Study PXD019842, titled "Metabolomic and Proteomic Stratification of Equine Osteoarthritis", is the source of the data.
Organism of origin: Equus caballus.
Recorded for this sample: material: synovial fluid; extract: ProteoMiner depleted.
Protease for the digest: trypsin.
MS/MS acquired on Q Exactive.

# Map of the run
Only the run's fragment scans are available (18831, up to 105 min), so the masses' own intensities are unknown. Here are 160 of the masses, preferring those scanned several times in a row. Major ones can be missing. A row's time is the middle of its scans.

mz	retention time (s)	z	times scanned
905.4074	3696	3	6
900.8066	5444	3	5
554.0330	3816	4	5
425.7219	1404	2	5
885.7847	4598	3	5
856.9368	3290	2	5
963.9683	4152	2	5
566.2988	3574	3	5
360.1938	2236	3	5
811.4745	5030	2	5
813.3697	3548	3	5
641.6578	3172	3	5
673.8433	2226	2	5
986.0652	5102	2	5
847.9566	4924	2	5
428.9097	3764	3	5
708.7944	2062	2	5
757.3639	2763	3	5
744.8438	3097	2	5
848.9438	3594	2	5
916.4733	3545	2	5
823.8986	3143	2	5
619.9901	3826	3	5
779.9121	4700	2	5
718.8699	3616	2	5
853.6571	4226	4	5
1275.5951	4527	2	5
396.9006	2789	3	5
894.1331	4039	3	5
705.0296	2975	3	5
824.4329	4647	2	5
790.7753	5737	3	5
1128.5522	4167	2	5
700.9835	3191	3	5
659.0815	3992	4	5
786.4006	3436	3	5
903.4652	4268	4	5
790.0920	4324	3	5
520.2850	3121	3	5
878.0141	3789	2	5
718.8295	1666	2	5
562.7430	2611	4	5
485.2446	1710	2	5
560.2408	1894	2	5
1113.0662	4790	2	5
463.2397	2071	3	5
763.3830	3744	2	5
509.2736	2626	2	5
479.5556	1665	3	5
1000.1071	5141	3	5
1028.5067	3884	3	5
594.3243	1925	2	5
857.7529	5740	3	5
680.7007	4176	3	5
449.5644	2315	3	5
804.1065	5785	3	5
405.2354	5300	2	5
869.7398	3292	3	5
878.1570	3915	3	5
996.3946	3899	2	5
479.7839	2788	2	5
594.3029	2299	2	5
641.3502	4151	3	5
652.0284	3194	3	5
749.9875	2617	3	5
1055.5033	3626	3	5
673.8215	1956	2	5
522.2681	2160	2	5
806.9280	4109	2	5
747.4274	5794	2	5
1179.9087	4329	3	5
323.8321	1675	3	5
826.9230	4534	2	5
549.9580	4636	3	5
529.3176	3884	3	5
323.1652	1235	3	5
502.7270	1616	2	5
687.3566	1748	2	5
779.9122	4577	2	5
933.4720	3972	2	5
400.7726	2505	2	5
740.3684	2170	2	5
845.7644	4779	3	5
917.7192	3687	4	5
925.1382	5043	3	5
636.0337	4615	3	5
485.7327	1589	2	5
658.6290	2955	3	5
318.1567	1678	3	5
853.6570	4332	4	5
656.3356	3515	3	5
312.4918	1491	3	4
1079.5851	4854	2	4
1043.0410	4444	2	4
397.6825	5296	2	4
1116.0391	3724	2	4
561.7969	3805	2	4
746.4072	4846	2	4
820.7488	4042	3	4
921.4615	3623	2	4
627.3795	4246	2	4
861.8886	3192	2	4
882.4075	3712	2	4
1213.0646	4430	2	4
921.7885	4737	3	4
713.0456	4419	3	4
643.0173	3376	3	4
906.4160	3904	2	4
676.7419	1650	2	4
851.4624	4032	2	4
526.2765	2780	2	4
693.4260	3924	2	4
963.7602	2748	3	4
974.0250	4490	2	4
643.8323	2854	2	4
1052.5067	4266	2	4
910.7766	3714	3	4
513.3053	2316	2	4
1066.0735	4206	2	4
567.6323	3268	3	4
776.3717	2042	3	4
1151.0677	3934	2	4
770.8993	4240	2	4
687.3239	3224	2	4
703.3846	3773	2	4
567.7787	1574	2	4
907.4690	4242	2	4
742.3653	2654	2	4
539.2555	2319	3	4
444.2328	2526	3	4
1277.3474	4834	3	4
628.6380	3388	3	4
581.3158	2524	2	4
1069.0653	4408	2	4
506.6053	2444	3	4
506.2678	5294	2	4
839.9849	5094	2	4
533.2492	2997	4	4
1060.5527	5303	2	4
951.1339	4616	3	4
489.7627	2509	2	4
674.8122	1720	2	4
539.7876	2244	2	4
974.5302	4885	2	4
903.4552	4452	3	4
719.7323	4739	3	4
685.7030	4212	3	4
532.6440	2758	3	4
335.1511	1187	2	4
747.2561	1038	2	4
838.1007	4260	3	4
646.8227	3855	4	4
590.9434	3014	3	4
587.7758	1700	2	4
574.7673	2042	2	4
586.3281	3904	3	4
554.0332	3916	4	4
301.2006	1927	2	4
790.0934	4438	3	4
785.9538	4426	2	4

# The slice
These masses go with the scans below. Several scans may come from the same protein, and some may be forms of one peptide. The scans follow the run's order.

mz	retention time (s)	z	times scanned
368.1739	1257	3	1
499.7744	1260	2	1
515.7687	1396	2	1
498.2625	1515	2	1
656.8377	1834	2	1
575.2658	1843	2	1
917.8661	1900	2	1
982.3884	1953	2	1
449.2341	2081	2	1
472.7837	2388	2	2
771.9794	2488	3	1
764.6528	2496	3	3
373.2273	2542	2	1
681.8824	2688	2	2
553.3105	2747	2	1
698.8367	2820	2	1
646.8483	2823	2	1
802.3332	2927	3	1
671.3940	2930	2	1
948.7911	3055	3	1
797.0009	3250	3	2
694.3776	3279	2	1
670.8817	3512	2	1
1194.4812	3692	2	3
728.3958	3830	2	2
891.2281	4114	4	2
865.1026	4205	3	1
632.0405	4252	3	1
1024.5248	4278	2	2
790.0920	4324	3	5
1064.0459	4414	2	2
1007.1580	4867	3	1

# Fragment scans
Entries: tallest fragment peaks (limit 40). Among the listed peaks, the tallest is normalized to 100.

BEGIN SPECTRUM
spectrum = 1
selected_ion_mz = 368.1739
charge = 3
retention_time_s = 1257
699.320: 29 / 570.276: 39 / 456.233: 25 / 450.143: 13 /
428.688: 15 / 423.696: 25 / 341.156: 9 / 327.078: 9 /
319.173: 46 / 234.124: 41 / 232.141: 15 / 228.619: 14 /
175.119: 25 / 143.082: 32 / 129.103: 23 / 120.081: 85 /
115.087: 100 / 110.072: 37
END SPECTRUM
Possible peptides: {"AANFENHSGR": "99%"}
From: Vinculin (VCL, A0A9L0RX02)
Fragment assignments: y1 175.119 | y2 232.141 | y3 319.173 | y4 456.233 | y4²⁺ 228.619 | y5 570.276 | y6 699.320 | y7²⁺ 423.696 | b2 143.082 | y6-H2O²⁺ 341.156 | a2 115.087 | imm H 110.072 | imm F 120.081

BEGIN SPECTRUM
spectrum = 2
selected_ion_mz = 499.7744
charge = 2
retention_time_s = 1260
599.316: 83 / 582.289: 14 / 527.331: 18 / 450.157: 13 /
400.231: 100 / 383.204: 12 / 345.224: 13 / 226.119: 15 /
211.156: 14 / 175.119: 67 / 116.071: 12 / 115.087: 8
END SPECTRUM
Possible peptides: no reliable match

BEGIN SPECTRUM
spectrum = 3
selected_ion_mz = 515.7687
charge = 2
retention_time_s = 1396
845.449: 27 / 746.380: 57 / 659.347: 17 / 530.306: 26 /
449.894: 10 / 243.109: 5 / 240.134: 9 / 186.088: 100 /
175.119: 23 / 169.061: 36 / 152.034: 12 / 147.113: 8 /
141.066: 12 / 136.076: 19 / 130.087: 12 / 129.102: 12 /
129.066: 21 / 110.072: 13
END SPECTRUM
Possible peptides: {"GQVSEGGQLR": "99%"}
From: Sorting nexin-27 (SNX27, A0A3Q2HLB7)
Fragment assignments: y1 175.119 | y5 530.306 | y6 659.347 | y7 746.380 | y8 845.449 | b2 186.088 | b2-NH3 169.061 | internal-GGQ 243.109

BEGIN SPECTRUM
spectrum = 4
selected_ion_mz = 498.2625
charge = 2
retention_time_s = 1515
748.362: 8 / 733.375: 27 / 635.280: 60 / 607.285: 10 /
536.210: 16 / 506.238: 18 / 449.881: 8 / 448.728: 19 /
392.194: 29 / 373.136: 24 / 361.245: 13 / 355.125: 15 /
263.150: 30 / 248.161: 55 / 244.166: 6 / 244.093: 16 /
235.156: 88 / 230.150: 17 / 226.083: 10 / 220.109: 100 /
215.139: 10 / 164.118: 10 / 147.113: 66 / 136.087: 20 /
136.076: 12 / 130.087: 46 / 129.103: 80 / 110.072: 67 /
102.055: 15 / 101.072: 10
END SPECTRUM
Possible peptides: {"(+26.02)-VHENEITK": "85%"}
From: Decorin (DCN, O46542)
Fragment assignments: y1 147.113 | y2 248.161 | y3 361.245 | y6 733.375 | b2 263.150 | b3 392.194 | b4 506.238 | b5 635.280 | b6 748.362 | y1-H2O 129.103 | y1-NH3 130.087 | y2-H2O 230.150 | a2 235.156 | a5 607.285 | internal-IT 215.139 | internal-EN-H2O 226.083 | internal-EN 244.093 | internal-ENE-H2O 355.125 | internal-ENE 373.136 | imm E 102.055 | imm H 110.072

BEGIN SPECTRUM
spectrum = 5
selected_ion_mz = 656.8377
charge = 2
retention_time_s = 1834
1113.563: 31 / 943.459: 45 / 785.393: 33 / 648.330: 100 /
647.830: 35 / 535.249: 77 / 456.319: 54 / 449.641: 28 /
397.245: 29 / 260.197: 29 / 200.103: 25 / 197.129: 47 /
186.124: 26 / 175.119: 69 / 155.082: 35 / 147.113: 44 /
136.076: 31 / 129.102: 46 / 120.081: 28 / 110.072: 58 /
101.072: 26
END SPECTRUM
Possible peptides: {"QAGLGTHLSGSER": "99%"}
From: Transforming growth factor-beta-induced protein ig-h3 (TGFBI, F6UMQ4)
Fragment assignments: y1 175.119 | y5 535.249 | y6 648.330 | y7 785.393 | y9 943.459 | y11 1113.563 | b2 200.103 | a1 101.072 | prec-H2O²⁺ 647.830 | imm H 110.072

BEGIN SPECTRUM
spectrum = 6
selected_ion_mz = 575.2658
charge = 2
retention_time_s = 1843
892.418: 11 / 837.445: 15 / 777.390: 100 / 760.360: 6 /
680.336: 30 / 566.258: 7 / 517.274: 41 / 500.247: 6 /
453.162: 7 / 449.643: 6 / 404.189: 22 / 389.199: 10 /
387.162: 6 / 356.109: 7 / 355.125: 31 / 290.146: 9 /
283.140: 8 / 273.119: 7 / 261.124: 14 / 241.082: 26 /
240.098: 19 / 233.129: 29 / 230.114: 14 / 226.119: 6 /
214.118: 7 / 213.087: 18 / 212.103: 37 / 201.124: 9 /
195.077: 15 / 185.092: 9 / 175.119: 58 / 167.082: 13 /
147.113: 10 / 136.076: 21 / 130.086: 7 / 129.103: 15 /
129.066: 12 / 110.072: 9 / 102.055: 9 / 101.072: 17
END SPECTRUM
Possible peptides: {"QEDPYLNDR": "99%"}
From: Fibulin-1 (FBLN1, A0A3Q2GXX5)
Fragment assignments: y1 175.119 | y2 290.146 | y3 404.189 | y4 517.274 | y5 680.336 | y6 777.390 | y6²⁺ 389.199 | y7 892.418 | y2-NH3 273.119 | y3-NH3 387.162 | y4-NH3 500.247 | y6-NH3 760.360 | b2-H2O 240.098 | b2-NH3 241.082 | b3-H2O 355.125 | b3-NH3 356.109 | b4-NH3 453.162 | a1 101.072 | a2 230.114 | prec-H2O²⁺ 566.258 | internal-DP-CO 185.092 | internal-DP 213.087 | internal-PY-CO 233.129 | internal-PY 261.124 | imm E 102.055 | imm Y 136.076

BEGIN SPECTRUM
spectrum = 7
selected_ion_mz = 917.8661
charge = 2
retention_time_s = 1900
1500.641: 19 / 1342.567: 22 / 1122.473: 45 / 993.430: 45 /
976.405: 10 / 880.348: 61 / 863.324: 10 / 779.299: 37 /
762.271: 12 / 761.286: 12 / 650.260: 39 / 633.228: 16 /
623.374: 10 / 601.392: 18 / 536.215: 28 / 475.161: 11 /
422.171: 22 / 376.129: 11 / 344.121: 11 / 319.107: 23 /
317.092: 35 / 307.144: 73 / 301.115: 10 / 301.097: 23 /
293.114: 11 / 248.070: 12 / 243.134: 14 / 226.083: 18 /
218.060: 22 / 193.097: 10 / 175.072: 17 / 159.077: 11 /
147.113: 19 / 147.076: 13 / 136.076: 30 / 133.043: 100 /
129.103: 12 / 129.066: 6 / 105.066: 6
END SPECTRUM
Possible peptides: {"SSC(+57.02)GTGYELTENNDC(+57.02)K": "99%"}
From: Fibulin-1 (FBLN1, A0A3Q2GXX5)
Fragment assignments: y1 147.113 | y2 307.144 | y3 422.171 | y4 536.215 | y5 650.260 | y6 779.299 | y7 880.348 | y8 993.430 | y9 1122.473 | y11 1342.567 | y13 1500.641 | b2 175.072 | y1-H2O 129.103 | y5-NH3 633.228 | y6-H2O 761.286 | y6-NH3 762.271 | y7-NH3 863.324 | y8-NH3 976.405 | b3-H2O 317.092 | b5-H2O 475.161 | a2 147.076 | internal-GT 159.077 | internal-C(+57.02)G 218.060 | internal-EL 243.134 | internal-SC(+57.02) 248.070 | internal-YE 293.114 | internal-C(+57.02)GT-H2O 301.097 | internal-C(+57.02)GT 319.107 | internal-NND 344.121 | internal-C(+57.02)GTG 376.129 | imm C(cam) 133.043 | imm Y 136.076

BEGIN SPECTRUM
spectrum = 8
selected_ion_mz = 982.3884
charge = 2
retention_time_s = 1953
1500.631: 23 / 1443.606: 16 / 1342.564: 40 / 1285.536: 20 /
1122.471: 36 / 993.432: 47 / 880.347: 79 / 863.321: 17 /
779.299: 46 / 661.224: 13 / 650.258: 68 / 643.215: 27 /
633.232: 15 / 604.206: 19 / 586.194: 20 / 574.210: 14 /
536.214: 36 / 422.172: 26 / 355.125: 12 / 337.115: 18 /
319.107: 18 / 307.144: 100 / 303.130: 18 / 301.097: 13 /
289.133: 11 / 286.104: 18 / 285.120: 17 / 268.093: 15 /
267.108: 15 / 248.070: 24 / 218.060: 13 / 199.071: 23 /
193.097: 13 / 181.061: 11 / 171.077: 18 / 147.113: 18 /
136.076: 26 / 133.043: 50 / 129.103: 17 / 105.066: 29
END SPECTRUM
Against scan 7, the neutral mass is about 129.04 Da heavier. Shared peaks include that scan's y4, y5, y6, y7, y8, y9, y11 and y13.
Possible peptides: {"ESSC(+57.02)GTGYELTENNDC(+57.02)K": "99%"}
From: Fibulin-1 (FBLN1, A0A3Q2GXX5)
Fragment assignments: y1 147.113 | y2 307.144 | y3 422.172 | y4 536.214 | y5 650.258 | y6 779.299 | y7 880.347 | y8 993.432 | y9 1122.471 | y10 1285.536 | y11 1342.564 | y12 1443.606 | y13 1500.631 | y1-H2O 129.103 | y2-H2O 289.133 | y5-NH3 633.232 | y7-NH3 863.321 | b2-H2O 199.071 | b3-H2O 286.104 | b6-H2O 604.206 | b7-H2O 661.224 | internal-C(+57.02)G 218.060 | internal-SC(+57.02) 248.070 | internal-C(+57.02)GT-H2O 301.097 | internal-C(+57.02)GT 319.107 | imm C(cam) 133.043 | imm Y 136.076

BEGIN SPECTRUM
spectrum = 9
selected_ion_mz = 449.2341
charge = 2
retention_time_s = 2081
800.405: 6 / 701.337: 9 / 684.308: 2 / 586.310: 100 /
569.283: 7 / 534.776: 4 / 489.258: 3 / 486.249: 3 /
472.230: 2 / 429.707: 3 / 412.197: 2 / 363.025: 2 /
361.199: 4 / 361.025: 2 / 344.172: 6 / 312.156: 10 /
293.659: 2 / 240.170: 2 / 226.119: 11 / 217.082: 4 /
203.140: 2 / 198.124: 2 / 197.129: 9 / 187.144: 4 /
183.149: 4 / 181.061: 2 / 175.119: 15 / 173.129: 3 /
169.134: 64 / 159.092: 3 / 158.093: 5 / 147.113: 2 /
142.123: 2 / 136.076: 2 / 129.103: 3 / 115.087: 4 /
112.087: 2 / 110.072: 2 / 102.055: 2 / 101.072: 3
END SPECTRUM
Possible peptides: {"PVDPQWR": "99%"}
From: Serpin family D member 1 (SERPIND1, F7BM31)
Fragment assignments: y1 175.119 | y2 361.199 | y3 489.258 | y4 586.310 | y4²⁺ 293.659 | y5 701.337 | y6 800.405 | b2 197.129 | b3 312.156 | y1-NH3 158.093 | y2-NH3 344.172 | y3-NH3 472.230 | y4-NH3 569.283 | y5-NH3 684.308 | a2 169.134 | internal-PQ-CO 198.124 | internal-PQ 226.119 | internal-PQW 412.197 | imm Q 101.072 | imm R-NH3 112.087 | imm W 159.092

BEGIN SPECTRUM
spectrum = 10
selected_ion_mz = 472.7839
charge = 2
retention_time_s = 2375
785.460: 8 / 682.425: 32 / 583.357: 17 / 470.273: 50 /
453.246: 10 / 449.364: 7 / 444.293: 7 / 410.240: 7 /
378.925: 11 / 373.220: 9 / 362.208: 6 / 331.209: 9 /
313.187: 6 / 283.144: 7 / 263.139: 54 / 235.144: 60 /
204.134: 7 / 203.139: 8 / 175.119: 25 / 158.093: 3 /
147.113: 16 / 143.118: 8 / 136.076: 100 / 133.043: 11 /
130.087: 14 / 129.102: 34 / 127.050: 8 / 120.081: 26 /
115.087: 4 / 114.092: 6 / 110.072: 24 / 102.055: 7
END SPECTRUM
Possible peptides: {"VYVLPPTR": "99%"}
From: Ig mu chain C region (IGHM, A0A3Q2H908)
Fragment assignments: y1 175.119 | y3 373.220 | y4 470.273 | y5 583.357 | y6 682.425 | b2 263.139 | b3 362.208 | y1-NH3 158.093 | y4-NH3 453.246 | a2 235.144 | imm Y 136.076

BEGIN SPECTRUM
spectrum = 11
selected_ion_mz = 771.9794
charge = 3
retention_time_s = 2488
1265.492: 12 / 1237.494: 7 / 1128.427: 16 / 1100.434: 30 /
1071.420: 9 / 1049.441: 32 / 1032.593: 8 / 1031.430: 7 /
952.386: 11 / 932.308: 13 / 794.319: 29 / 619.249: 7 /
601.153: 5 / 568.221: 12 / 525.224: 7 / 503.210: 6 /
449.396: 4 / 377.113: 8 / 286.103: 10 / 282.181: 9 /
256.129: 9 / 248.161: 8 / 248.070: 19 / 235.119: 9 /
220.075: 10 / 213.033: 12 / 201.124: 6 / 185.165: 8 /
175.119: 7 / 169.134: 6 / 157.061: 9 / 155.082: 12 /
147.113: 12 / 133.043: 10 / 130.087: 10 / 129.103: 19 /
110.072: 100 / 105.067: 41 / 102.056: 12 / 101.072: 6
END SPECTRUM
Possible peptides: {"SC(+57.02)ESDSPFPVHPGTPEC(+57.02)C(+57.02)TK plus a sodium ion in place of a proton (+21.982 Da), site not determined": "90%"}
From: Vitamin D-binding protein (GC, F6T0P6)
Fragment assignments: y1 147.113 | y2 248.161 | y4 568.221 | y6 794.319 | y8 952.386 | y9 1049.441 | y9²⁺ 525.224 | b2 248.070 | b3 377.113 | b5 601.153 | b8 932.308 | b10 1128.427 | b11 1265.492 | y1-H2O 129.103 | y1-NH3 130.087 | y9-H2O 1031.430 | a2 220.075 | a10 1100.434 | a11 1237.494 | internal-PG 155.082 | internal-HP 235.119 | internal-PGT 256.129 | imm E 102.056 | imm H 110.072 | imm C(cam) 133.043

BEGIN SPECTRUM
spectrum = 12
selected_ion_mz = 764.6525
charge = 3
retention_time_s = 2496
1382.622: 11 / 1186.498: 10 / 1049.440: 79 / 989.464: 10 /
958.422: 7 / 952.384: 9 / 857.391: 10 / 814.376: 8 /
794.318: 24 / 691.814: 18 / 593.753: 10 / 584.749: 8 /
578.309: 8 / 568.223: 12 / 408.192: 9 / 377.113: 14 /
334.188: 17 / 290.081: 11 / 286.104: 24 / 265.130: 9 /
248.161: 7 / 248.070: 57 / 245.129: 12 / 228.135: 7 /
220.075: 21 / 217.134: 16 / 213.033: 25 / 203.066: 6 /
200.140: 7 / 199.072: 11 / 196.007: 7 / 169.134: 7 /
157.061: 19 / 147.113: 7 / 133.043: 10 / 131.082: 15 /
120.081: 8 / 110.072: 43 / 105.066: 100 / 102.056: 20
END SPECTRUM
Relative to scan 11, this peptide measures about 21.98 Da lighter. Recurring here: scan 11's b2, b3, y1, y2, y4, y6, y8 and y9.
Possible peptides: {"SC(+57.02)ESDSPFPVHPGTPEC(+57.02)C(+57.02)TK": "99%"}
From: Vitamin D-binding protein (GC, F6T0P6)
Fragment assignments: y1 147.113 | y2 248.161 | y3 408.192 | y4 568.223 | y6 794.318 | y8 952.384 | y9 1049.440 | y10 1186.498 | y10²⁺ 593.753 | y12 1382.622 | y12²⁺ 691.814 | y15²⁺ 857.391 | y17²⁺ 958.422 | b2 248.070 | b3 377.113 | y10-H2O²⁺ 584.749 | a2 220.075 | internal-SD 203.066 | internal-PF-CO 217.134 | internal-PF 245.129 | internal-C(+57.02)E 290.081 | internal-PVH 334.188 | internal-PFPVH 578.309 | imm E 102.056 | imm H 110.072 | imm F 120.081 | imm C(cam) 133.043

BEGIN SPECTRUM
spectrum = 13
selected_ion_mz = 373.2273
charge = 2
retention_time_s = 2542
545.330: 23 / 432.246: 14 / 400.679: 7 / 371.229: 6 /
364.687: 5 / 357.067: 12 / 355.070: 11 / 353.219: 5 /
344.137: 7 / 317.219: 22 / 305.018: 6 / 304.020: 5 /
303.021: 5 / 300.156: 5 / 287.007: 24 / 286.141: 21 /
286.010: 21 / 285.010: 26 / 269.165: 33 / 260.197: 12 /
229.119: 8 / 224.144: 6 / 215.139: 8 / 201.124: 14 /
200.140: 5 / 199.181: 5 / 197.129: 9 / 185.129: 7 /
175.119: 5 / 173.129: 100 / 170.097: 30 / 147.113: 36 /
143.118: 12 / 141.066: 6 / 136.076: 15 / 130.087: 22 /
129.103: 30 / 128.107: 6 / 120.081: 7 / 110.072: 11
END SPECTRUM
Possible peptides: {"SILDGLK": "30%", "SLLDGIK": "30%", "SLIDGIK": "30%"}
From: adenosylhomocysteinase (LOC100069299, A0A3Q2HUY8)
Fragment assignments, taking the likeliest candidate: y1 147.113 | y2 260.197 | y3 317.219 | y4 432.246 | y5 545.330 | b2 201.124 | y1-H2O 129.103 | y1-NH3 130.087 | a2 173.129 | internal-LDG 286.141

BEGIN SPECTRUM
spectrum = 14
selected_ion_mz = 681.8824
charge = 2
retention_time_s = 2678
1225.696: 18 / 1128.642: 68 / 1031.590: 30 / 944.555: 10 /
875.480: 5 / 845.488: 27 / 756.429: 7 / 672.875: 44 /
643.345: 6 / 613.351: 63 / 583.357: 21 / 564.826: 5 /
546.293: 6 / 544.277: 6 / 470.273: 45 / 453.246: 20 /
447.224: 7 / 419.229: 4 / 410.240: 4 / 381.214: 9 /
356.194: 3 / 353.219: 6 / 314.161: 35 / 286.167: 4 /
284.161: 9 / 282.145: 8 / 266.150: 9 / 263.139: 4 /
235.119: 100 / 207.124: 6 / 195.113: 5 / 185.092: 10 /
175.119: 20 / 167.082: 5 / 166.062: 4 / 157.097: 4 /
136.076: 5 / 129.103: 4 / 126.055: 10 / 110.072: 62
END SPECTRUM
Relative to scan 10, the neutral mass is about 418.20 Da heavier. Shared peaks include scan 10's y1, y4 and y5.
Possible peptides: {"HPPSVYVLPPTR": "99%"}
From: Ig mu chain C region (IGHM, A0A3Q2H908)
Fragment assignments: y1 175.119 | y4 470.273 | y5 583.357 | y7 845.488 | y8 944.555 | y9 1031.590 | y10 1128.642 | y10²⁺ 564.826 | y11 1225.696 | y11²⁺ 613.351 | b2 235.119 | y3-NH3 356.194 | y4-NH3 453.246 | b3-H2O 314.161 | b8-H2O 875.480 | a2 207.124 | prec-H2O²⁺ 672.875 | internal-PS-CO 157.097 | internal-PS-H2O 167.082 | internal-PS 185.092 | internal-PP 195.113 | internal-VY 263.139 | internal-PSV-H2O 266.150 | internal-PPS 282.145 | internal-PSV 284.161 | internal-PPSV 381.214 | internal-PSVY 447.224 | internal-PPSVY 544.277 | internal-PSVYV 546.293 | internal-PPSVYV 643.345 | imm H 110.072 | imm Y 136.076

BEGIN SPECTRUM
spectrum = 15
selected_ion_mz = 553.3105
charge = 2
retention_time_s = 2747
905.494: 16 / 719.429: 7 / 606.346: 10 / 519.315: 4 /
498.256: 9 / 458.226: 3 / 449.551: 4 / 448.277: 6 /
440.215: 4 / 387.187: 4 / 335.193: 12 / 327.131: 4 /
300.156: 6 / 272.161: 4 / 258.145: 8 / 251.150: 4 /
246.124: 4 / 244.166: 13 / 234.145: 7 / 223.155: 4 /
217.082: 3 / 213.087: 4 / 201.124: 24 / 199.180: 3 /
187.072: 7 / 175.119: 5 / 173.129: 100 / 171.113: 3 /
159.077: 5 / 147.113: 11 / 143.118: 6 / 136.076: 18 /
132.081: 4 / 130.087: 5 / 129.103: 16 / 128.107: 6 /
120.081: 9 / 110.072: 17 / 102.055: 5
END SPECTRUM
Possible peptides: {"SLGEISALTSK": "99%"}
From: Vinculin (VCL, A0A9L0RX02)
Fragment assignments: y1 147.113 | y2 234.145 | y3 335.193 | y4 448.277 | y5 519.315 | y6 606.346 | y7 719.429 | y9 905.494 | b2 201.124 | b3 258.145 | b4 387.187 | y1-H2O 129.103 | y1-NH3 130.087 | a2 173.129 | internal-LG-CO 143.118 | internal-SA 159.077 | internal-LG 171.113 | internal-GE 187.072 | internal-ISA 272.161 | internal-LGE 300.156 | imm E 102.055

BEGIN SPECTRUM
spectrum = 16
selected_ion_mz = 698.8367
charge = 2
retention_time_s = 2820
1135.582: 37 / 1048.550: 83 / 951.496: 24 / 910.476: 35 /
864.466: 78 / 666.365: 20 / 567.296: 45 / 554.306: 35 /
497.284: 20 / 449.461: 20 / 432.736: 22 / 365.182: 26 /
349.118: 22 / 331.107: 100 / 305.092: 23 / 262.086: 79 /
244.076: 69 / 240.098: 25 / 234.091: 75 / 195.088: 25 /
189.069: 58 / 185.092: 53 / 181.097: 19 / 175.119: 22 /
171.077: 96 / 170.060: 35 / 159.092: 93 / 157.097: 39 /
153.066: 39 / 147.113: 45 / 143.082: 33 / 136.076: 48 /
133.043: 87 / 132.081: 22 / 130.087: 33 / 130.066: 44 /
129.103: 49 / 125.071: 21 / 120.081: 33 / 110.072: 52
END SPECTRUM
Possible peptides: {"C(+57.02)TSPSPTVC(+57.02)FLK": "99%"}
From: Vitamin D-binding protein (GC, F6T0P6)
Fragment assignments: y1 147.113 | y4 567.296 | y5 666.365 | y7 864.466 | y7²⁺ 432.736 | y8 951.496 | y9 1048.550 | y10 1135.582 | b2 262.086 | b3 349.118 | y1-H2O 129.103 | y1-NH3 130.087 | b2-H2O 244.076 | b3-H2O 331.107 | a1 133.043 | a2 234.091 | internal-SP-CO 157.097 | internal-SP 185.092 | imm F 120.081

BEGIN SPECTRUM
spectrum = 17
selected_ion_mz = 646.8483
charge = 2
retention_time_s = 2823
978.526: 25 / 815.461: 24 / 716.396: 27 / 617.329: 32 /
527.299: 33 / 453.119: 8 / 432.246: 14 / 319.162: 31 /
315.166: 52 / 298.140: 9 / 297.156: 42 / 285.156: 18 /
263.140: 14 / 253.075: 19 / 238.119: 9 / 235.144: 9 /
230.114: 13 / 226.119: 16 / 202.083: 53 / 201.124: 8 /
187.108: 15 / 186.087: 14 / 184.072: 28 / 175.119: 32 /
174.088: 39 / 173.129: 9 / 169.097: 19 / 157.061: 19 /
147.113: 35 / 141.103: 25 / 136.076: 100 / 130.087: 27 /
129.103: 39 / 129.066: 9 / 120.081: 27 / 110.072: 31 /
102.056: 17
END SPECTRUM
Possible peptides: {"NSIYVVANIGDK": "99%"}
From: Pantetheinase (VNN1, F6Z129)
Fragment assignments: y1 147.113 | y3 319.162 | y4 432.246 | y6 617.329 | y7 716.396 | y8 815.461 | y9 978.526 | b2 202.083 | b3 315.166 | y1-H2O 129.103 | y1-NH3 130.087 | b2-H2O 184.072 | b3-H2O 297.156 | b3-NH3 298.140 | a2 174.088 | internal-SI-CO 173.129 | internal-AN 186.087 | internal-SI 201.124 | internal-YV-CO 235.144 | internal-YV 263.140 | internal-VAN 285.156 | imm Y 136.076

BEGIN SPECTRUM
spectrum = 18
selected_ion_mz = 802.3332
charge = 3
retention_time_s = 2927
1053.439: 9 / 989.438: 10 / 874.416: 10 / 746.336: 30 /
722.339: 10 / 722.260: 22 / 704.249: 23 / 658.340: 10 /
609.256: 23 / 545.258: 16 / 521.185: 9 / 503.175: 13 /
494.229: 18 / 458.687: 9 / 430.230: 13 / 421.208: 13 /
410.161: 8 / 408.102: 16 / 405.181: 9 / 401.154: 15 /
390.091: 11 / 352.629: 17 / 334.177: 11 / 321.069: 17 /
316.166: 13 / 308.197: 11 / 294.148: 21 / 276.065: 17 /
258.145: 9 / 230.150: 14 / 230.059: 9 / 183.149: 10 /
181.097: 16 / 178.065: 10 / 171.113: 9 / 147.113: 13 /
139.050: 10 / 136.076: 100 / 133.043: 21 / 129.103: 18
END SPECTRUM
Possible peptides: {"C(+57.02)C(+57.02)SINSPPLYC(+57.02)DSEIDAEM(+15.99)K": "99%"}
From: Vitamin D-binding protein (GC, F6T0P6)
Fragment assignments: y1 147.113 | y2 294.148 | y4 494.229 | y5 609.256 | y6 722.339 | y9 1053.439 | b2 321.069 | b3 408.102 | b4 521.185 | b6 722.260 | y1-H2O 129.103 | y2-CH4SO 230.150 | y3-H2O 405.181 | y4-CH4SO 430.230 | y5-CH4SO 545.258 | y6-CH4SO 658.340 | y8-CH4SO 874.416 | y9-CH4SO 989.438 | b3-H2O 390.091 | b4-H2O 503.175 | b6-H2O 704.249 | a1 133.043 | internal-C(+57.02)D 276.065 | internal-PPL 308.197 | imm Y 136.076

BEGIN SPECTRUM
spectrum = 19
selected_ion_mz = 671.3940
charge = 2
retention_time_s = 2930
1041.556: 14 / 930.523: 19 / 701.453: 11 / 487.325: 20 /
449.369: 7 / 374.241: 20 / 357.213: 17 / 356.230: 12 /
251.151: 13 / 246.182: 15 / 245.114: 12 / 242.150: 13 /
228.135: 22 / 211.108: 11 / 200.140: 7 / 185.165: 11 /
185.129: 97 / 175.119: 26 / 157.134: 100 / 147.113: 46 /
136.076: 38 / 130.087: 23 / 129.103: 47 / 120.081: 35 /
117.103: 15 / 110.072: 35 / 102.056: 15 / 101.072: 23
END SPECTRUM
Possible peptides: {"ALVQNDTLLQVK": "99%"}
From: H1.10 linker histone (H1-10, A0A9L0RBP9)
Fragment assignments: y1 147.113 | y2 246.182 | y3 374.241 | y4 487.325 | y6 701.453 | y8 930.523 | b2 185.129 | y1-H2O 129.103 | y1-NH3 130.087 | y3-H2O 356.230 | y3-NH3 357.213 | y9-NH3 1041.556 | a2 157.134 | internal-VQ-CO 200.140 | internal-VQ 228.135 | internal-LQ 242.150 | imm Q 101.072

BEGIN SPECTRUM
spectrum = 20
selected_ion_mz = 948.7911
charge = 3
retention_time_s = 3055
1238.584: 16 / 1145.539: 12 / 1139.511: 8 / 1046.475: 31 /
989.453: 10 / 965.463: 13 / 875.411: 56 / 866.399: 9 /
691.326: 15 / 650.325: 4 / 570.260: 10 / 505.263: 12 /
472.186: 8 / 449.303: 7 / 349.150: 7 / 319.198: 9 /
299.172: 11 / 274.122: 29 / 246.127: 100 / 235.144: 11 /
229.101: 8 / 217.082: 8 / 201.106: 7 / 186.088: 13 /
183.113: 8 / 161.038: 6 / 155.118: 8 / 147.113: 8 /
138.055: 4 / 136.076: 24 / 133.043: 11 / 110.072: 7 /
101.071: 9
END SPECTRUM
Possible peptides: {"C(+57.02)ISEVQADHVVLGQYVGNPSGEGEATK": "90%"}
From: Glucose-6-phosphate 1-dehydrogenase (G6PD, F7DMG5)
Fragment assignments: y1 147.113 | y3 319.198 | y5 505.263 | y7 691.326 | y9 875.411 | y10 989.453 | y11 1046.475 | y12 1145.539 | b2 274.122 | b10 1139.511 | b10²⁺ 570.260 | b11 1238.584 | b4-H2O 472.186 | a1 133.043 | a2 246.127 | internal-GQ 186.088 | internal-SE 217.082 | internal-VQA 299.172 | internal-GQY 349.150 | imm Q 101.071 | imm H 110.072 | imm Y 136.076

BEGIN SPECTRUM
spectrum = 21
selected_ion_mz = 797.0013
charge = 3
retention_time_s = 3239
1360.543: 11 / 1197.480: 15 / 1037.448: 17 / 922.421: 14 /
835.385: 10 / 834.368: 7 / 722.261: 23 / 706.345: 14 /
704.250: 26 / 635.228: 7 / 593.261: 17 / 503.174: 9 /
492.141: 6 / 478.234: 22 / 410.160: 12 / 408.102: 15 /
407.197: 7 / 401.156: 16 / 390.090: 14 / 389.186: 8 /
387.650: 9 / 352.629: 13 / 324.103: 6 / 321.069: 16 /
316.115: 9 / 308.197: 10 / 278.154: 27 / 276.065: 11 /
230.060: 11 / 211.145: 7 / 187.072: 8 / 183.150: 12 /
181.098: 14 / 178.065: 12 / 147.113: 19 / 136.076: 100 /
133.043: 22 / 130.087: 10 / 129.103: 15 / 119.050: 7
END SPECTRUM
Relative to scan 18, the neutral mass is about 16.00 Da lighter. Shared peaks include scan 18's b2, b3, b6 and y1. Shifted by that mass: scan 18's y2 to 278.154, y4 to 478.234, y5 to 593.261, y6 to 706.345, y9 to 1037.448.
Possible peptides: {"C(+57.02)C(+57.02)SINSPPLYC(+57.02)DSEIDAEMK": "99%"}
From: Vitamin D-binding protein (GC, F6T0P6)
Fragment assignments: y1 147.113 | y2 278.154 | y3 407.197 | y4 478.234 | y5 593.261 | y6 706.345 | y7 835.385 | y8 922.421 | y9 1037.448 | y10 1197.480 | y11 1360.543 | y14²⁺ 834.368 | b2 321.069 | b3 408.102 | b5 635.228 | b6 722.261 | y1-H2O 129.103 | y1-NH3 130.087 | y3-H2O 389.186 | b3-H2O 390.090 | b4-H2O 503.174 | b6-H2O 704.250 | a1 133.043 | internal-PL-CO 183.150 | internal-DA 187.072 | internal-PL 211.145 | internal-C(+57.02)D 276.065 | internal-PPL 308.197 | internal-DAE 316.115 | internal-YC(+57.02) 324.103 | internal-C(+57.02)DSE 492.141 | imm Y 136.076

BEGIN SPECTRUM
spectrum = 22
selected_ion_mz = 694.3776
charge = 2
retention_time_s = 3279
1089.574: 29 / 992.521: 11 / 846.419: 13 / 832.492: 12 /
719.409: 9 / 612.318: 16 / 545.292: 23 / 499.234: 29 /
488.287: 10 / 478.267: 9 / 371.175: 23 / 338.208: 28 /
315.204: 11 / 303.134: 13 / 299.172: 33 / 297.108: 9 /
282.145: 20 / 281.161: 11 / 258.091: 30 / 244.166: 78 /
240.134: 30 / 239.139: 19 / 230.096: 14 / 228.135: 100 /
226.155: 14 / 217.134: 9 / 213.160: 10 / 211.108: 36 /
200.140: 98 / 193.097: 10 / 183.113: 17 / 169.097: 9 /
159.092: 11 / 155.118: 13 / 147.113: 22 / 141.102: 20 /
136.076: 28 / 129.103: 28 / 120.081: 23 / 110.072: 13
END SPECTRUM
Possible peptides: {"NLAPC(+57.02)LQLYAPK": "99%"}
From: Gamma-interferon-inducible lysosomal thiol reductase (IFI30, F7BN14)
Fragment assignments: y1 147.113 | y2 244.166 | y3 315.204 | y4 478.267 | y6 719.409 | y7 832.492 | y8 992.521 | y9 1089.574 | y9²⁺ 545.292 | b2 228.135 | b3 299.172 | y1-H2O 129.103 | y2-H2O 226.155 | b2-NH3 211.108 | b3-H2O 281.161 | b3-NH3 282.145 | a2 200.140 | internal-AP-CO 141.102 | internal-AP 169.097 | internal-PC(+57.02)-CO 230.096 | internal-PC(+57.02) 258.091 | internal-PC(+57.02)L 371.175 | internal-PC(+57.02)LQ 499.234 | internal-PC(+57.02)LQL 612.318 | imm Y 136.076

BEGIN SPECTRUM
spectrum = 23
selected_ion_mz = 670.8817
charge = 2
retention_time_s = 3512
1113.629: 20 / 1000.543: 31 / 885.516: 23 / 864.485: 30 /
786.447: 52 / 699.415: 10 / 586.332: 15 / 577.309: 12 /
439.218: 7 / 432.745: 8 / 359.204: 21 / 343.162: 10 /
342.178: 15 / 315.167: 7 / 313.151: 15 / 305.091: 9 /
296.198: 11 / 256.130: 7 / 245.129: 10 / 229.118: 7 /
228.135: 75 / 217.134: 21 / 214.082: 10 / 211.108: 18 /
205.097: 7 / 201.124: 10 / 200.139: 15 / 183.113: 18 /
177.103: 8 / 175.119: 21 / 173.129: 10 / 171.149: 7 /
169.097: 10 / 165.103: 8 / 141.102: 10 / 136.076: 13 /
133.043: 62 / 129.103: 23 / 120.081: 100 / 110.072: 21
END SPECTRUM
Possible peptides: {"LNLDVSINLPSR": "99%"}
From: Complement C3 (C3, A0A9L0RG95)
Fragment assignments: y1 175.119 | y3 359.204 | y5 586.332 | y6 699.415 | y7 786.447 | y8 885.516 | y9 1000.543 | y10 1113.629 | b2 228.135 | y3-NH3 342.178 | b2-NH3 211.108 | b4-NH3 439.218 | a2 200.139 | internal-SI-CO 173.129 | internal-SI-H2O 183.113 | internal-SI 201.124 | internal-LD 229.118 | internal-SIN 315.167 | internal-NLD 343.162

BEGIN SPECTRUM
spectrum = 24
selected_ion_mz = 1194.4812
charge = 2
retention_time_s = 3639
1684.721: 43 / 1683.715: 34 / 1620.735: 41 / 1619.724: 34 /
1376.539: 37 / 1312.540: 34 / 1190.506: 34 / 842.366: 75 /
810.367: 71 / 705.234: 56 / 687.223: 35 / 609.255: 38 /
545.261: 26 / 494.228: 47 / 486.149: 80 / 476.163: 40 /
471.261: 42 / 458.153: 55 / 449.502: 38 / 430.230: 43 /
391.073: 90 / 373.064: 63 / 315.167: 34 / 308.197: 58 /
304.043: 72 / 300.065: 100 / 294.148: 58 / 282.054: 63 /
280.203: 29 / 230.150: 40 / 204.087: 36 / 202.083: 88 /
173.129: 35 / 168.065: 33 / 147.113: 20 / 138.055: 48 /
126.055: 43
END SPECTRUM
Possible peptides: {"C(+39.99)C(+57.02)SINSPPLYC(+57.02)DSEIDAEM(+15.99)K": "40%"}
From: Vitamin D-binding protein (GC, F6T0P6), if the peptide is right
Fragment assignments: y1 147.113 | y2 294.148 | y4 494.228 | y5 609.255 | y11 1376.539 | y14 1683.715 | y14²⁺ 842.366 | b2 304.043 | b3 391.073 | b6 705.234 | y2-CH4SO 230.150 | y4-CH4SO 430.230 | y5-CH4SO 545.261 | y11-CH4SO 1312.540 | y14-CH4SO 1619.724 | y14-CH4SO²⁺ 810.367 | b3-H2O 373.064 | b4-H2O 486.149 | b6-H2O 687.223 | internal-PPL 308.197 | internal-SIN 315.167 | internal-PPLY 471.261 | y14-CH4SO iso1 1620.735 | y14 iso1 1684.721

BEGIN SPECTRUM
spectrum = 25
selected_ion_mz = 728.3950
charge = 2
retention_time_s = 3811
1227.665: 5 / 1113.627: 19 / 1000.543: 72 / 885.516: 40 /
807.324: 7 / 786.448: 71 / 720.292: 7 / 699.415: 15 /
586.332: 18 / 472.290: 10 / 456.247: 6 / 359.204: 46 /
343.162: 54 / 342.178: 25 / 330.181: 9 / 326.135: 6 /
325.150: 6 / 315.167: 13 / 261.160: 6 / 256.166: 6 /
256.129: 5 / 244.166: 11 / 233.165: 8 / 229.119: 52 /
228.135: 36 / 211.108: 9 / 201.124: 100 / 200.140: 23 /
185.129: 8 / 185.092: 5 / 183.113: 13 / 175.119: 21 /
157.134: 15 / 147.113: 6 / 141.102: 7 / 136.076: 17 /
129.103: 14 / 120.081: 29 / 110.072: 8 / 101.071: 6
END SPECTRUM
Relative to scan 23, the neutral mass is about 115.03 Da heavier. The peaks in common include scan 23's y1, y3, y5, y6, y7, y8, y9 and y10. Shifted by that mass: that scan's b2 to 343.162 (b3 here).
Possible peptides: {"DLNLDVSINLPSR": "99%"}
From: Complement C3 (C3, A0A9L0RG95)
Fragment assignments: y1 175.119 | y3 359.204 | y4 472.290 | y5 586.332 | y6 699.415 | y7 786.448 | y8 885.516 | y9 1000.543 | y10 1113.627 | y11 1227.665 | b2 229.119 | b3 343.162 | b4 456.247 | y3-NH3 342.178 | b2-H2O 211.108 | b3-H2O 325.150 | b3-NH3 326.135 | a2 201.124 | a3 315.167 | internal-PS 185.092 | internal-LN-CO 200.140 | internal-LN 228.135

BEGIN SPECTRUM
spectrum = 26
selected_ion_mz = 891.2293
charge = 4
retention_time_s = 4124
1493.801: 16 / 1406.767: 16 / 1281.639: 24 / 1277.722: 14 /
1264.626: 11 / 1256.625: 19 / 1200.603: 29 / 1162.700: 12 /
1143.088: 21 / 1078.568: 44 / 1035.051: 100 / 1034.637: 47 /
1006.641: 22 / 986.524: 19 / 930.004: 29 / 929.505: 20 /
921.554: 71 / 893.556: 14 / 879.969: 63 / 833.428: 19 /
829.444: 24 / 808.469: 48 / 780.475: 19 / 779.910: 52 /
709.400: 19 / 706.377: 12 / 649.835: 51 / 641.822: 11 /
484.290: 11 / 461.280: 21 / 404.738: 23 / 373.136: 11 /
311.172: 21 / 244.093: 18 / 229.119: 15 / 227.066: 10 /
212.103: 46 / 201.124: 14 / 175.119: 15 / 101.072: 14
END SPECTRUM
Possible peptides: {"VEVRPQVLIQDESPNVTVFIPPRDAFTGPGQR": "99%"}
From: Ig mu chain C region (IGHM, A0A3Q2H908)
Fragment assignments: y1 175.119 | y8 833.428 | y12²⁺ 649.835 | y13²⁺ 706.377 | y14²⁺ 779.910 | y15²⁺ 829.444 | y16²⁺ 879.969 | y17²⁺ 929.505 | y18²⁺ 986.524 | y19²⁺ 1035.051 | y20²⁺ 1078.568 | y21²⁺ 1143.088 | y22²⁺ 1200.603 | y23²⁺ 1264.626 | b2 229.119 | b4 484.290 | b6 709.400 | b7 808.469 | b7²⁺ 404.738 | b8 921.554 | b8²⁺ 461.280 | b9 1034.637 | b10 1162.700 | b11 1277.722 | b12 1406.767 | b13 1493.801 | y12-NH3 1281.639 | a2 201.124 | a7 780.475 | a8 893.556 | a9 1006.641 | internal-PN 212.103 | internal-QD 244.093 | internal-PNV 311.172 | internal-QDE 373.136 | imm Q 101.072 | y17²⁺ iso1 930.004

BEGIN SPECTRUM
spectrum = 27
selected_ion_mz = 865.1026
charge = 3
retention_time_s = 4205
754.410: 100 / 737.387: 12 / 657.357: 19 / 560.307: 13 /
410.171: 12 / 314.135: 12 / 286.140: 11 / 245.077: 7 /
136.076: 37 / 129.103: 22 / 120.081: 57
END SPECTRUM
Possible peptides: {"EGVYTVFAPTDEAFQALPPGELNK": "60%"}
From: Transforming growth factor-beta-induced protein ig-h3 (TGFBI, F6UMQ4), if the peptide is right
Fragment assignments: y5 560.307 | y6 657.357 | y7 754.410 | b3 286.140 | y1-H2O 129.103 | y7-NH3 737.387 | internal-DE 245.077 | internal-PTD 314.135 | imm F 120.081 | imm Y 136.076

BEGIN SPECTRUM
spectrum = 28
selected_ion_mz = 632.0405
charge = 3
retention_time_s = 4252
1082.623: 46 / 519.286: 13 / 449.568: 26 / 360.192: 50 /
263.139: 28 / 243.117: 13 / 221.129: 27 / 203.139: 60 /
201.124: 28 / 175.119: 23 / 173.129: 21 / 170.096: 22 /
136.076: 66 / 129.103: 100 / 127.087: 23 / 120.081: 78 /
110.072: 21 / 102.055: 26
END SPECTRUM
Possible peptides: unknown

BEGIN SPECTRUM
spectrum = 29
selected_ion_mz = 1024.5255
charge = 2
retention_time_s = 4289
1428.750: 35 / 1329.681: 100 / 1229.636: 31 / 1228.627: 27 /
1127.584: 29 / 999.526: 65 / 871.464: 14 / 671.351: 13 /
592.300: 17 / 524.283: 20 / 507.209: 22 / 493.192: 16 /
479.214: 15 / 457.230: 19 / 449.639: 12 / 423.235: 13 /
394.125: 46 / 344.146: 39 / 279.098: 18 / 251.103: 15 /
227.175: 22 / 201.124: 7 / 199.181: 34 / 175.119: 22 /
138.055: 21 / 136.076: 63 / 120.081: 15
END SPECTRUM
Possible peptides: unidentified

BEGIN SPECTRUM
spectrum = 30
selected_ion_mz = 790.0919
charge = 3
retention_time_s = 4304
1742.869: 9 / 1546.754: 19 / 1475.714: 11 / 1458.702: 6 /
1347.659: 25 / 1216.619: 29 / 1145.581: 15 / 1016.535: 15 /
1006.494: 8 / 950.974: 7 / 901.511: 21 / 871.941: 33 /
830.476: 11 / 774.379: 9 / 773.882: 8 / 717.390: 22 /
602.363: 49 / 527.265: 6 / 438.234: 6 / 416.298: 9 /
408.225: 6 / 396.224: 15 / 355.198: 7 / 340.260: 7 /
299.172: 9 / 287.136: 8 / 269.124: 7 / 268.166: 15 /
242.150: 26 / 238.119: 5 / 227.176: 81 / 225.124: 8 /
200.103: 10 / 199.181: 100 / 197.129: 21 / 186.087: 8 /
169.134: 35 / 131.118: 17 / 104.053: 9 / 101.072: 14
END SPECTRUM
Possible peptides: {"ILLQGTPVAQMAEDAIDGERLK": "99%"}
From: Complement C3 (C3, A0A9L0RG95)
Fragment assignments: y3 416.298 | y5 602.363 | y6 717.390 | y7 830.476 | y8 901.511 | y9 1016.535 | y10 1145.581 | y11 1216.619 | y12 1347.659 | y13 1475.714 | y14 1546.754 | y14²⁺ 773.882 | y16 1742.869 | y16²⁺ 871.941 | y18²⁺ 950.974 | b2 227.176 | b3 340.260 | y13-NH3 1458.702 | y19-NH3²⁺ 1006.494 | a2 199.181 | internal-PV-CO 169.134 | internal-QG 186.087 | internal-PV 197.129 | internal-AQ 200.103 | internal-LQ 242.150 | internal-PVA 268.166 | internal-QGT-H2O 269.124 | internal-QGT 287.136 | internal-LQG 299.172 | internal-GTPV 355.198 | internal-PVAQ 396.224 | internal-PVAQM 527.265 | imm Q 101.072 | imm M 104.053 | y14²⁺ iso1 774.379

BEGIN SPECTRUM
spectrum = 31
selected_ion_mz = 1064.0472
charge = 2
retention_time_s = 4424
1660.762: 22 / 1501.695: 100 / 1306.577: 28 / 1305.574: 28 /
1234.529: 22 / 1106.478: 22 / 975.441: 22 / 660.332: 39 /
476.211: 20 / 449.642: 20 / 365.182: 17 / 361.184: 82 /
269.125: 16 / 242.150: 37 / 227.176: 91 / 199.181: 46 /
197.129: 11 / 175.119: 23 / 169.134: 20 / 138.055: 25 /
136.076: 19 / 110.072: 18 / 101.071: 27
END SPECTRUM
Compared with scan 30, the neutral mass is about 241.17 Da lighter. Recurring here: scan 30's b2. Moved by the same mass: scan 30's y3 to 175.119 (y1 here), y5 to 361.184 (y3 here), y6 to 476.211 (y4 here), y8 to 660.332 (y6 here), y11 to 975.441 (y9 here).
Possible peptides: {"ILLQGTPVAQMAEDAIDGER": "99%"}
From: Complement C3 (C3, A0A9L0RG95)
Fragment assignments: y1 175.119 | y3 361.184 | y4 476.211 | y6 660.332 | y9 975.441 | y10 1106.478 | y11 1234.529 | y12 1305.574 | y14 1501.695 | b2 227.176 | a2 199.181 | internal-PV-CO 169.134 | internal-PV 197.129 | internal-LQ 242.150 | imm Q 101.071 | y12 iso1 1306.577

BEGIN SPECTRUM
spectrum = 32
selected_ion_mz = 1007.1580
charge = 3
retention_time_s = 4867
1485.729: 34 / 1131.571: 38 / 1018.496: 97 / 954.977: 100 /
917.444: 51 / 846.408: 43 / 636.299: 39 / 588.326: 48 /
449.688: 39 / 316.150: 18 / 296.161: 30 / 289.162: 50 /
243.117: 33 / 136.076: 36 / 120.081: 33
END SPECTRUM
Possible peptides: {"SDLFQEDLYPPTAGPDAALTAEEWLGGR": "90%"}
From: Coronin (CORO1A, F6Q6X3)
Fragment assignments: y3 289.162 | y5 588.326 | y7 846.408 | y8 917.444 | y9 1018.496 | y10 1131.571 | y14 1485.729 | y19²⁺ 954.977 | b3 316.150 | internal-PPT 296.161 | imm F 120.081 | imm Y 136.076

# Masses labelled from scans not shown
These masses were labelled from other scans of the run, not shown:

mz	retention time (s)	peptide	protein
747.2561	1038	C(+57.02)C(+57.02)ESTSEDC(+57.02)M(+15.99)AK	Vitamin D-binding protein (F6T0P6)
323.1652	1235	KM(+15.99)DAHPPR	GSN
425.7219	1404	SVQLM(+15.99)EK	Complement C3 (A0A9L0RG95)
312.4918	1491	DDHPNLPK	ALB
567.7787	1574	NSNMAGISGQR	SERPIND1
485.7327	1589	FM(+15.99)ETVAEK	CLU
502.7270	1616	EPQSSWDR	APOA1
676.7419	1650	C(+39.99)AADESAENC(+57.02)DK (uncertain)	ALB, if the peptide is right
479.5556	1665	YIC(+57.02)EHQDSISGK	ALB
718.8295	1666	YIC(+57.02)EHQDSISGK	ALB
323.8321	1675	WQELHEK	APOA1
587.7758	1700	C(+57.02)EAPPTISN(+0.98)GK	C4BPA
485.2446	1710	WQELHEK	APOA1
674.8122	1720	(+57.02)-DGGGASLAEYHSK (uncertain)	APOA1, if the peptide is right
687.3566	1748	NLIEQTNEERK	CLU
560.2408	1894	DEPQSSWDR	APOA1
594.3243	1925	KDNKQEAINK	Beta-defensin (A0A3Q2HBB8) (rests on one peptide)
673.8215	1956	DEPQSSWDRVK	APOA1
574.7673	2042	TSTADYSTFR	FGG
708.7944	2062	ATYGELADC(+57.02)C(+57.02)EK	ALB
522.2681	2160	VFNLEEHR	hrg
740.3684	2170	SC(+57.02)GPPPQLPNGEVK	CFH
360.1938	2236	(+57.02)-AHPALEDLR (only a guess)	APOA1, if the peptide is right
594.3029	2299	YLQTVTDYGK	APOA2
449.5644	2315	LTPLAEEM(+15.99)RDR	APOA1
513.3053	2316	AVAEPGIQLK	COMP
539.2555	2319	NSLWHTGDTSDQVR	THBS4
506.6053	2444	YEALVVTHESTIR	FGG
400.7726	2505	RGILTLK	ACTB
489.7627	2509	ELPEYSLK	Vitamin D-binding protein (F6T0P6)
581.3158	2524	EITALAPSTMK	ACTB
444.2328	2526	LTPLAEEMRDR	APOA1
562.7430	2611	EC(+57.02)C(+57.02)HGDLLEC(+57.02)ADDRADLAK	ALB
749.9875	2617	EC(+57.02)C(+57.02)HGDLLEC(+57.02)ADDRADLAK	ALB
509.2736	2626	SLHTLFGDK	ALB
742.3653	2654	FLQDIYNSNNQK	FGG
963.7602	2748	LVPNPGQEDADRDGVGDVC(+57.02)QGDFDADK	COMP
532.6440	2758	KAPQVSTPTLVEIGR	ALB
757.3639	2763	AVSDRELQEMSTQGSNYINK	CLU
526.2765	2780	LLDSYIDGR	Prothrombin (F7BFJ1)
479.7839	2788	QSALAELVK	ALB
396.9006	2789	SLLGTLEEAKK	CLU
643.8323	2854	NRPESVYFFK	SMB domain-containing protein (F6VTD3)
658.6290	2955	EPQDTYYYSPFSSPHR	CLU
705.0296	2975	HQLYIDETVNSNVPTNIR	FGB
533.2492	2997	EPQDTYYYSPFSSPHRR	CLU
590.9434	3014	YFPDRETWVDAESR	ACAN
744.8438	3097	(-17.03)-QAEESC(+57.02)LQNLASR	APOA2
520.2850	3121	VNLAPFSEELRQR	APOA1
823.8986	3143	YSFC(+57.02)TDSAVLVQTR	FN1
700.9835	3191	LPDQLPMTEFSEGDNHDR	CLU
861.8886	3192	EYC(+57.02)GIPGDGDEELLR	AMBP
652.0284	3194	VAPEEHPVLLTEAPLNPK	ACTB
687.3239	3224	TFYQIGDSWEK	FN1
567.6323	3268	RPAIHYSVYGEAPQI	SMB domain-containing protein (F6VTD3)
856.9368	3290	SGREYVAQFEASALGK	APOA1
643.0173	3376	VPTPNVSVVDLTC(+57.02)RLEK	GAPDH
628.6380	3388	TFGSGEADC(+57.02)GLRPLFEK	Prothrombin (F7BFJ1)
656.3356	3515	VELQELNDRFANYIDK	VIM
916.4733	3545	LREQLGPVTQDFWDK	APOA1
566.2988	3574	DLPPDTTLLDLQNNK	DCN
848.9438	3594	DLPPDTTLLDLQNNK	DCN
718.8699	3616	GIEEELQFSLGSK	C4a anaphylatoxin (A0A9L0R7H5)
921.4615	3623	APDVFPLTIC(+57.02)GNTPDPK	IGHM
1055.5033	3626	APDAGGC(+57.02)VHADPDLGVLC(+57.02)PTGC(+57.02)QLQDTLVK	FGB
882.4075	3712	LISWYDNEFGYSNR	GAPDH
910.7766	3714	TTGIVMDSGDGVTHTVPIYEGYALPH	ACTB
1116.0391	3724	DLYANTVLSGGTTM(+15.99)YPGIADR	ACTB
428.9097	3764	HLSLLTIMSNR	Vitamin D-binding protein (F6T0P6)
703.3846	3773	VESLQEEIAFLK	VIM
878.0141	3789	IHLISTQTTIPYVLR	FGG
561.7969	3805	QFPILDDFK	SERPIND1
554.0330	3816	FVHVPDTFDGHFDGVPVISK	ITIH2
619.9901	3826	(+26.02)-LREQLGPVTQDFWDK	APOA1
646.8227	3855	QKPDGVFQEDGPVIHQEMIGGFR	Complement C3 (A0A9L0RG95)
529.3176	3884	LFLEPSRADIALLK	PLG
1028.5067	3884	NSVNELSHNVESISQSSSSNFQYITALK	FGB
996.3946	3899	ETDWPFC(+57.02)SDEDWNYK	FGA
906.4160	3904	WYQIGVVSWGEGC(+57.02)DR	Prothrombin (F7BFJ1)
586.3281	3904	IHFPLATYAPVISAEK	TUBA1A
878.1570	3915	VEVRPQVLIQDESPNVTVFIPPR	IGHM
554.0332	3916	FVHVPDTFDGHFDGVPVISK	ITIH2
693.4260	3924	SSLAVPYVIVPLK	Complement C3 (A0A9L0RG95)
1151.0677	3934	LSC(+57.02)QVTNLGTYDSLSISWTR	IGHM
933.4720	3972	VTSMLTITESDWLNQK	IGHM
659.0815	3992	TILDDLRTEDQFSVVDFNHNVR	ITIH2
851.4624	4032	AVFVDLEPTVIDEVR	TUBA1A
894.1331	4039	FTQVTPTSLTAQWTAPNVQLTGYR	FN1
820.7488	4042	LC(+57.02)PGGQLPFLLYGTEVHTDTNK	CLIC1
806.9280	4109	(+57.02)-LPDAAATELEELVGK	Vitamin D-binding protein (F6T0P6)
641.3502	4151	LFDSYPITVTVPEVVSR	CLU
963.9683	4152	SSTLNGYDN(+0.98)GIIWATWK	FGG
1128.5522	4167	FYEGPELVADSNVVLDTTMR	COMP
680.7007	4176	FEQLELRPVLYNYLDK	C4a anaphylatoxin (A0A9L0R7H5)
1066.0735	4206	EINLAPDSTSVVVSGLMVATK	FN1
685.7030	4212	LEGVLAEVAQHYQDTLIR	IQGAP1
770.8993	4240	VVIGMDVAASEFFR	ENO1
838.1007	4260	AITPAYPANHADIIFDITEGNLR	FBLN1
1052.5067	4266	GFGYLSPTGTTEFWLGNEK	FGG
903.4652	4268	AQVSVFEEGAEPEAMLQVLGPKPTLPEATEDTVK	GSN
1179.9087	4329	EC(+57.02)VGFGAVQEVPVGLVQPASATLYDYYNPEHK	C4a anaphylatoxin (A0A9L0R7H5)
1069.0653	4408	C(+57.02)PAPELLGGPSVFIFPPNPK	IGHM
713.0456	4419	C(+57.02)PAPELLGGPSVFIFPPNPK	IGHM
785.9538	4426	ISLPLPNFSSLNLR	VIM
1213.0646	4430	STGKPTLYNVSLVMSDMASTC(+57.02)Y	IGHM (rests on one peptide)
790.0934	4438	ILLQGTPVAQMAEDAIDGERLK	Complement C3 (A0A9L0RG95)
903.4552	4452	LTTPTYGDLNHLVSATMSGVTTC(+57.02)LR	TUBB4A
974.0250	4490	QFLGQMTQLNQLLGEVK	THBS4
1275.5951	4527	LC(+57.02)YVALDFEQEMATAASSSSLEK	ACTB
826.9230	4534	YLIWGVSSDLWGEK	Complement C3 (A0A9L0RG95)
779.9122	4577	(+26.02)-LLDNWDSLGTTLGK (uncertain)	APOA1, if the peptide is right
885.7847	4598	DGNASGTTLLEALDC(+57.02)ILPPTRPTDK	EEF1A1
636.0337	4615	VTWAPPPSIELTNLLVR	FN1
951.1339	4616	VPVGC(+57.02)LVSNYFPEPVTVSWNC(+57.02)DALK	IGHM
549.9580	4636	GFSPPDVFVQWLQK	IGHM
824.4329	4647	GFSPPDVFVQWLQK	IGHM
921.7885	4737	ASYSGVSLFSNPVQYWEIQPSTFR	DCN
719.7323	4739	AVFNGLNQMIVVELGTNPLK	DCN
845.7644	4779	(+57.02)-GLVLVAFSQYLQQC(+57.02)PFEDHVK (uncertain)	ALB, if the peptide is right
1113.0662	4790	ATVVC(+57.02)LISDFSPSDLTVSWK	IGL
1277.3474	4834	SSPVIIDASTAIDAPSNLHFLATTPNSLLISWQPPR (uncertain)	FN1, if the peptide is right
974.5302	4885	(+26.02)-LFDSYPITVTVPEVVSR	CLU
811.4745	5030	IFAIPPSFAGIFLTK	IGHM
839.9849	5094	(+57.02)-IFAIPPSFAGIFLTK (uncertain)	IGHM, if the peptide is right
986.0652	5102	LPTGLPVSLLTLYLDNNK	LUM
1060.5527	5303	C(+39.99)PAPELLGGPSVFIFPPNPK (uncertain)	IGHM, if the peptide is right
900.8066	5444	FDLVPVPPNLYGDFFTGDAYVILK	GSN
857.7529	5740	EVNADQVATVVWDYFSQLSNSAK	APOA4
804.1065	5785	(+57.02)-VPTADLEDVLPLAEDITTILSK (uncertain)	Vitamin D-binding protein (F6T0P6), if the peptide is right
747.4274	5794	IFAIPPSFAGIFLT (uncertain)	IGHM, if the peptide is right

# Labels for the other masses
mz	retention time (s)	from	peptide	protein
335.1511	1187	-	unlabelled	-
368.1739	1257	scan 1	AANFENHSGR	VCL
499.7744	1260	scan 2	unlabelled	-
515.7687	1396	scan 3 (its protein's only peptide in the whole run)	GQVSEGGQLR	SNX27 (rests on one peptide)
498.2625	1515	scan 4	(+26.02)-VHENEITK	DCN
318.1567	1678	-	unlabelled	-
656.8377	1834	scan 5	QAGLGTHLSGSER	TGFBI
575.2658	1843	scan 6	QEDPYLNDR	FBLN1
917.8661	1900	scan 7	SSC(+57.02)GTGYELTENNDC(+57.02)K	FBLN1
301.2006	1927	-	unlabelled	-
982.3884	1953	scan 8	ESSC(+57.02)GTGYELTENNDC(+57.02)K	FBLN1
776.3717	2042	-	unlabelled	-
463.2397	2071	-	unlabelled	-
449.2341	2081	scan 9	PVDPQWR	SERPIND1
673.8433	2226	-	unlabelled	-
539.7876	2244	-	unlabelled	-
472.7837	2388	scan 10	VYVLPPTR	IGHM
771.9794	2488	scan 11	SC(+57.02)ESDSPFPVHPGTPEC(+57.02)C(+57.02)TK with a sodium ion in place of a proton (+21.982 Da); the site is not settled	Vitamin D-binding protein (F6T0P6)
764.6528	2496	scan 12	SC(+57.02)ESDSPFPVHPGTPEC(+57.02)C(+57.02)TK	Vitamin D-binding protein (F6T0P6)
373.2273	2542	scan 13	SILDGLK (I or L uncertain)	adenosylhomocysteinase (A0A3Q2HUY8)
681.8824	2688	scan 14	HPPSVYVLPPTR	IGHM
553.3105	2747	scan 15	SLGEISALTSK	VCL
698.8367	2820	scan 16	C(+57.02)TSPSPTVC(+57.02)FLK	Vitamin D-binding protein (F6T0P6)
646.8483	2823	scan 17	NSIYVVANIGDK	VNN1
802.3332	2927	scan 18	C(+57.02)C(+57.02)SINSPPLYC(+57.02)DSEIDAEM(+15.99)K	Vitamin D-binding protein (F6T0P6)
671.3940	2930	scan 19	ALVQNDTLLQVK	H1-10
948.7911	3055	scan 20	C(+57.02)ISEVQADHVVLGQYVGNPSGEGEATK	G6PD
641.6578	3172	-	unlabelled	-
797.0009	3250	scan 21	C(+57.02)C(+57.02)SINSPPLYC(+57.02)DSEIDAEMK	Vitamin D-binding protein (F6T0P6)
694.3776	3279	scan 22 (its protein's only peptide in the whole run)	NLAPC(+57.02)LQLYAPK	IFI30 (rests on one peptide)
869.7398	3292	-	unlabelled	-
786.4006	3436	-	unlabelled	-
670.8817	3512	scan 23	LNLDVSINLPSR	Complement C3 (A0A9L0RG95)
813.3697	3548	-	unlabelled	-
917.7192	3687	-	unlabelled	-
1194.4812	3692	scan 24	C(+39.99)C(+57.02)SINSPPLYC(+57.02)DSEIDAEM(+15.99)K (only a guess)	Vitamin D-binding protein (F6T0P6), if the peptide is right
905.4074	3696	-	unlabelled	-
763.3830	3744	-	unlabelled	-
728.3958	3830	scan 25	DLNLDVSINLPSR	Complement C3 (A0A9L0RG95)
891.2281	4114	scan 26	VEVRPQVLIQDESPNVTVFIPPRDAFTGPGQR	IGHM
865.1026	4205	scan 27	EGVYTVFAPTDEAFQALPPGELNK (uncertain)	TGFBI, if the peptide is right
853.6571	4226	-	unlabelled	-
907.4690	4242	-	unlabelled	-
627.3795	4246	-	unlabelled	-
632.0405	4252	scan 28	unlabelled	-
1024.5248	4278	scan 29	unlabelled	-
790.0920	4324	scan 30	ILLQGTPVAQMAEDAIDGERLK	Complement C3 (A0A9L0RG95)
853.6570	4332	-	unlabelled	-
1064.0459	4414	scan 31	ILLQGTPVAQMAEDAIDGER	Complement C3 (A0A9L0RG95)
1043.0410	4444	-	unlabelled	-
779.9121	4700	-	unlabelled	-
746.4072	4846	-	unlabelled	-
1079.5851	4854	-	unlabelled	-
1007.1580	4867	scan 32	SDLFQEDLYPPTAGPDAALTAEEWLGGR	CORO1A
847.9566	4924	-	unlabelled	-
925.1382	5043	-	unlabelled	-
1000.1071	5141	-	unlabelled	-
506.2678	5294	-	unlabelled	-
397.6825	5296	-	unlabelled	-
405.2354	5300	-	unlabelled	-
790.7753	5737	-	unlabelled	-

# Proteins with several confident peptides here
- Scans 1 and 15: 2 peptides of Vinculin (VCL, A0A9L0RX02). These scans cover residues 652-662 and 848-857 of its 1352 residues.
- Scans 6, 7 and 8: 3 peptides of Fibulin-1 (FBLN1, A0A3Q2GXX5). These scans cover residues 173-181 and 247-263 of its 705 residues.
- Scans 10, 14 and 26: 3 peptides of Ig mu chain C region (IGHM, A0A3Q2H908). These scans cover residues 224-255 and 454-465 of its 601 residues.
- Scans 11, 12, 16, 18 and 21: 3 peptides of Vitamin D-binding protein (GC, F6T0P6). These scans cover residues 109-128, 204-215 and 466-485 of its 488 residues. Scan 24 may belong here too.
- Scans 23, 25, 30 and 31: 4 peptides of Complement C3 (C3, A0A9L0RG95). These scans cover residues 1053-1074 and 1364-1376 of its 1736 residues.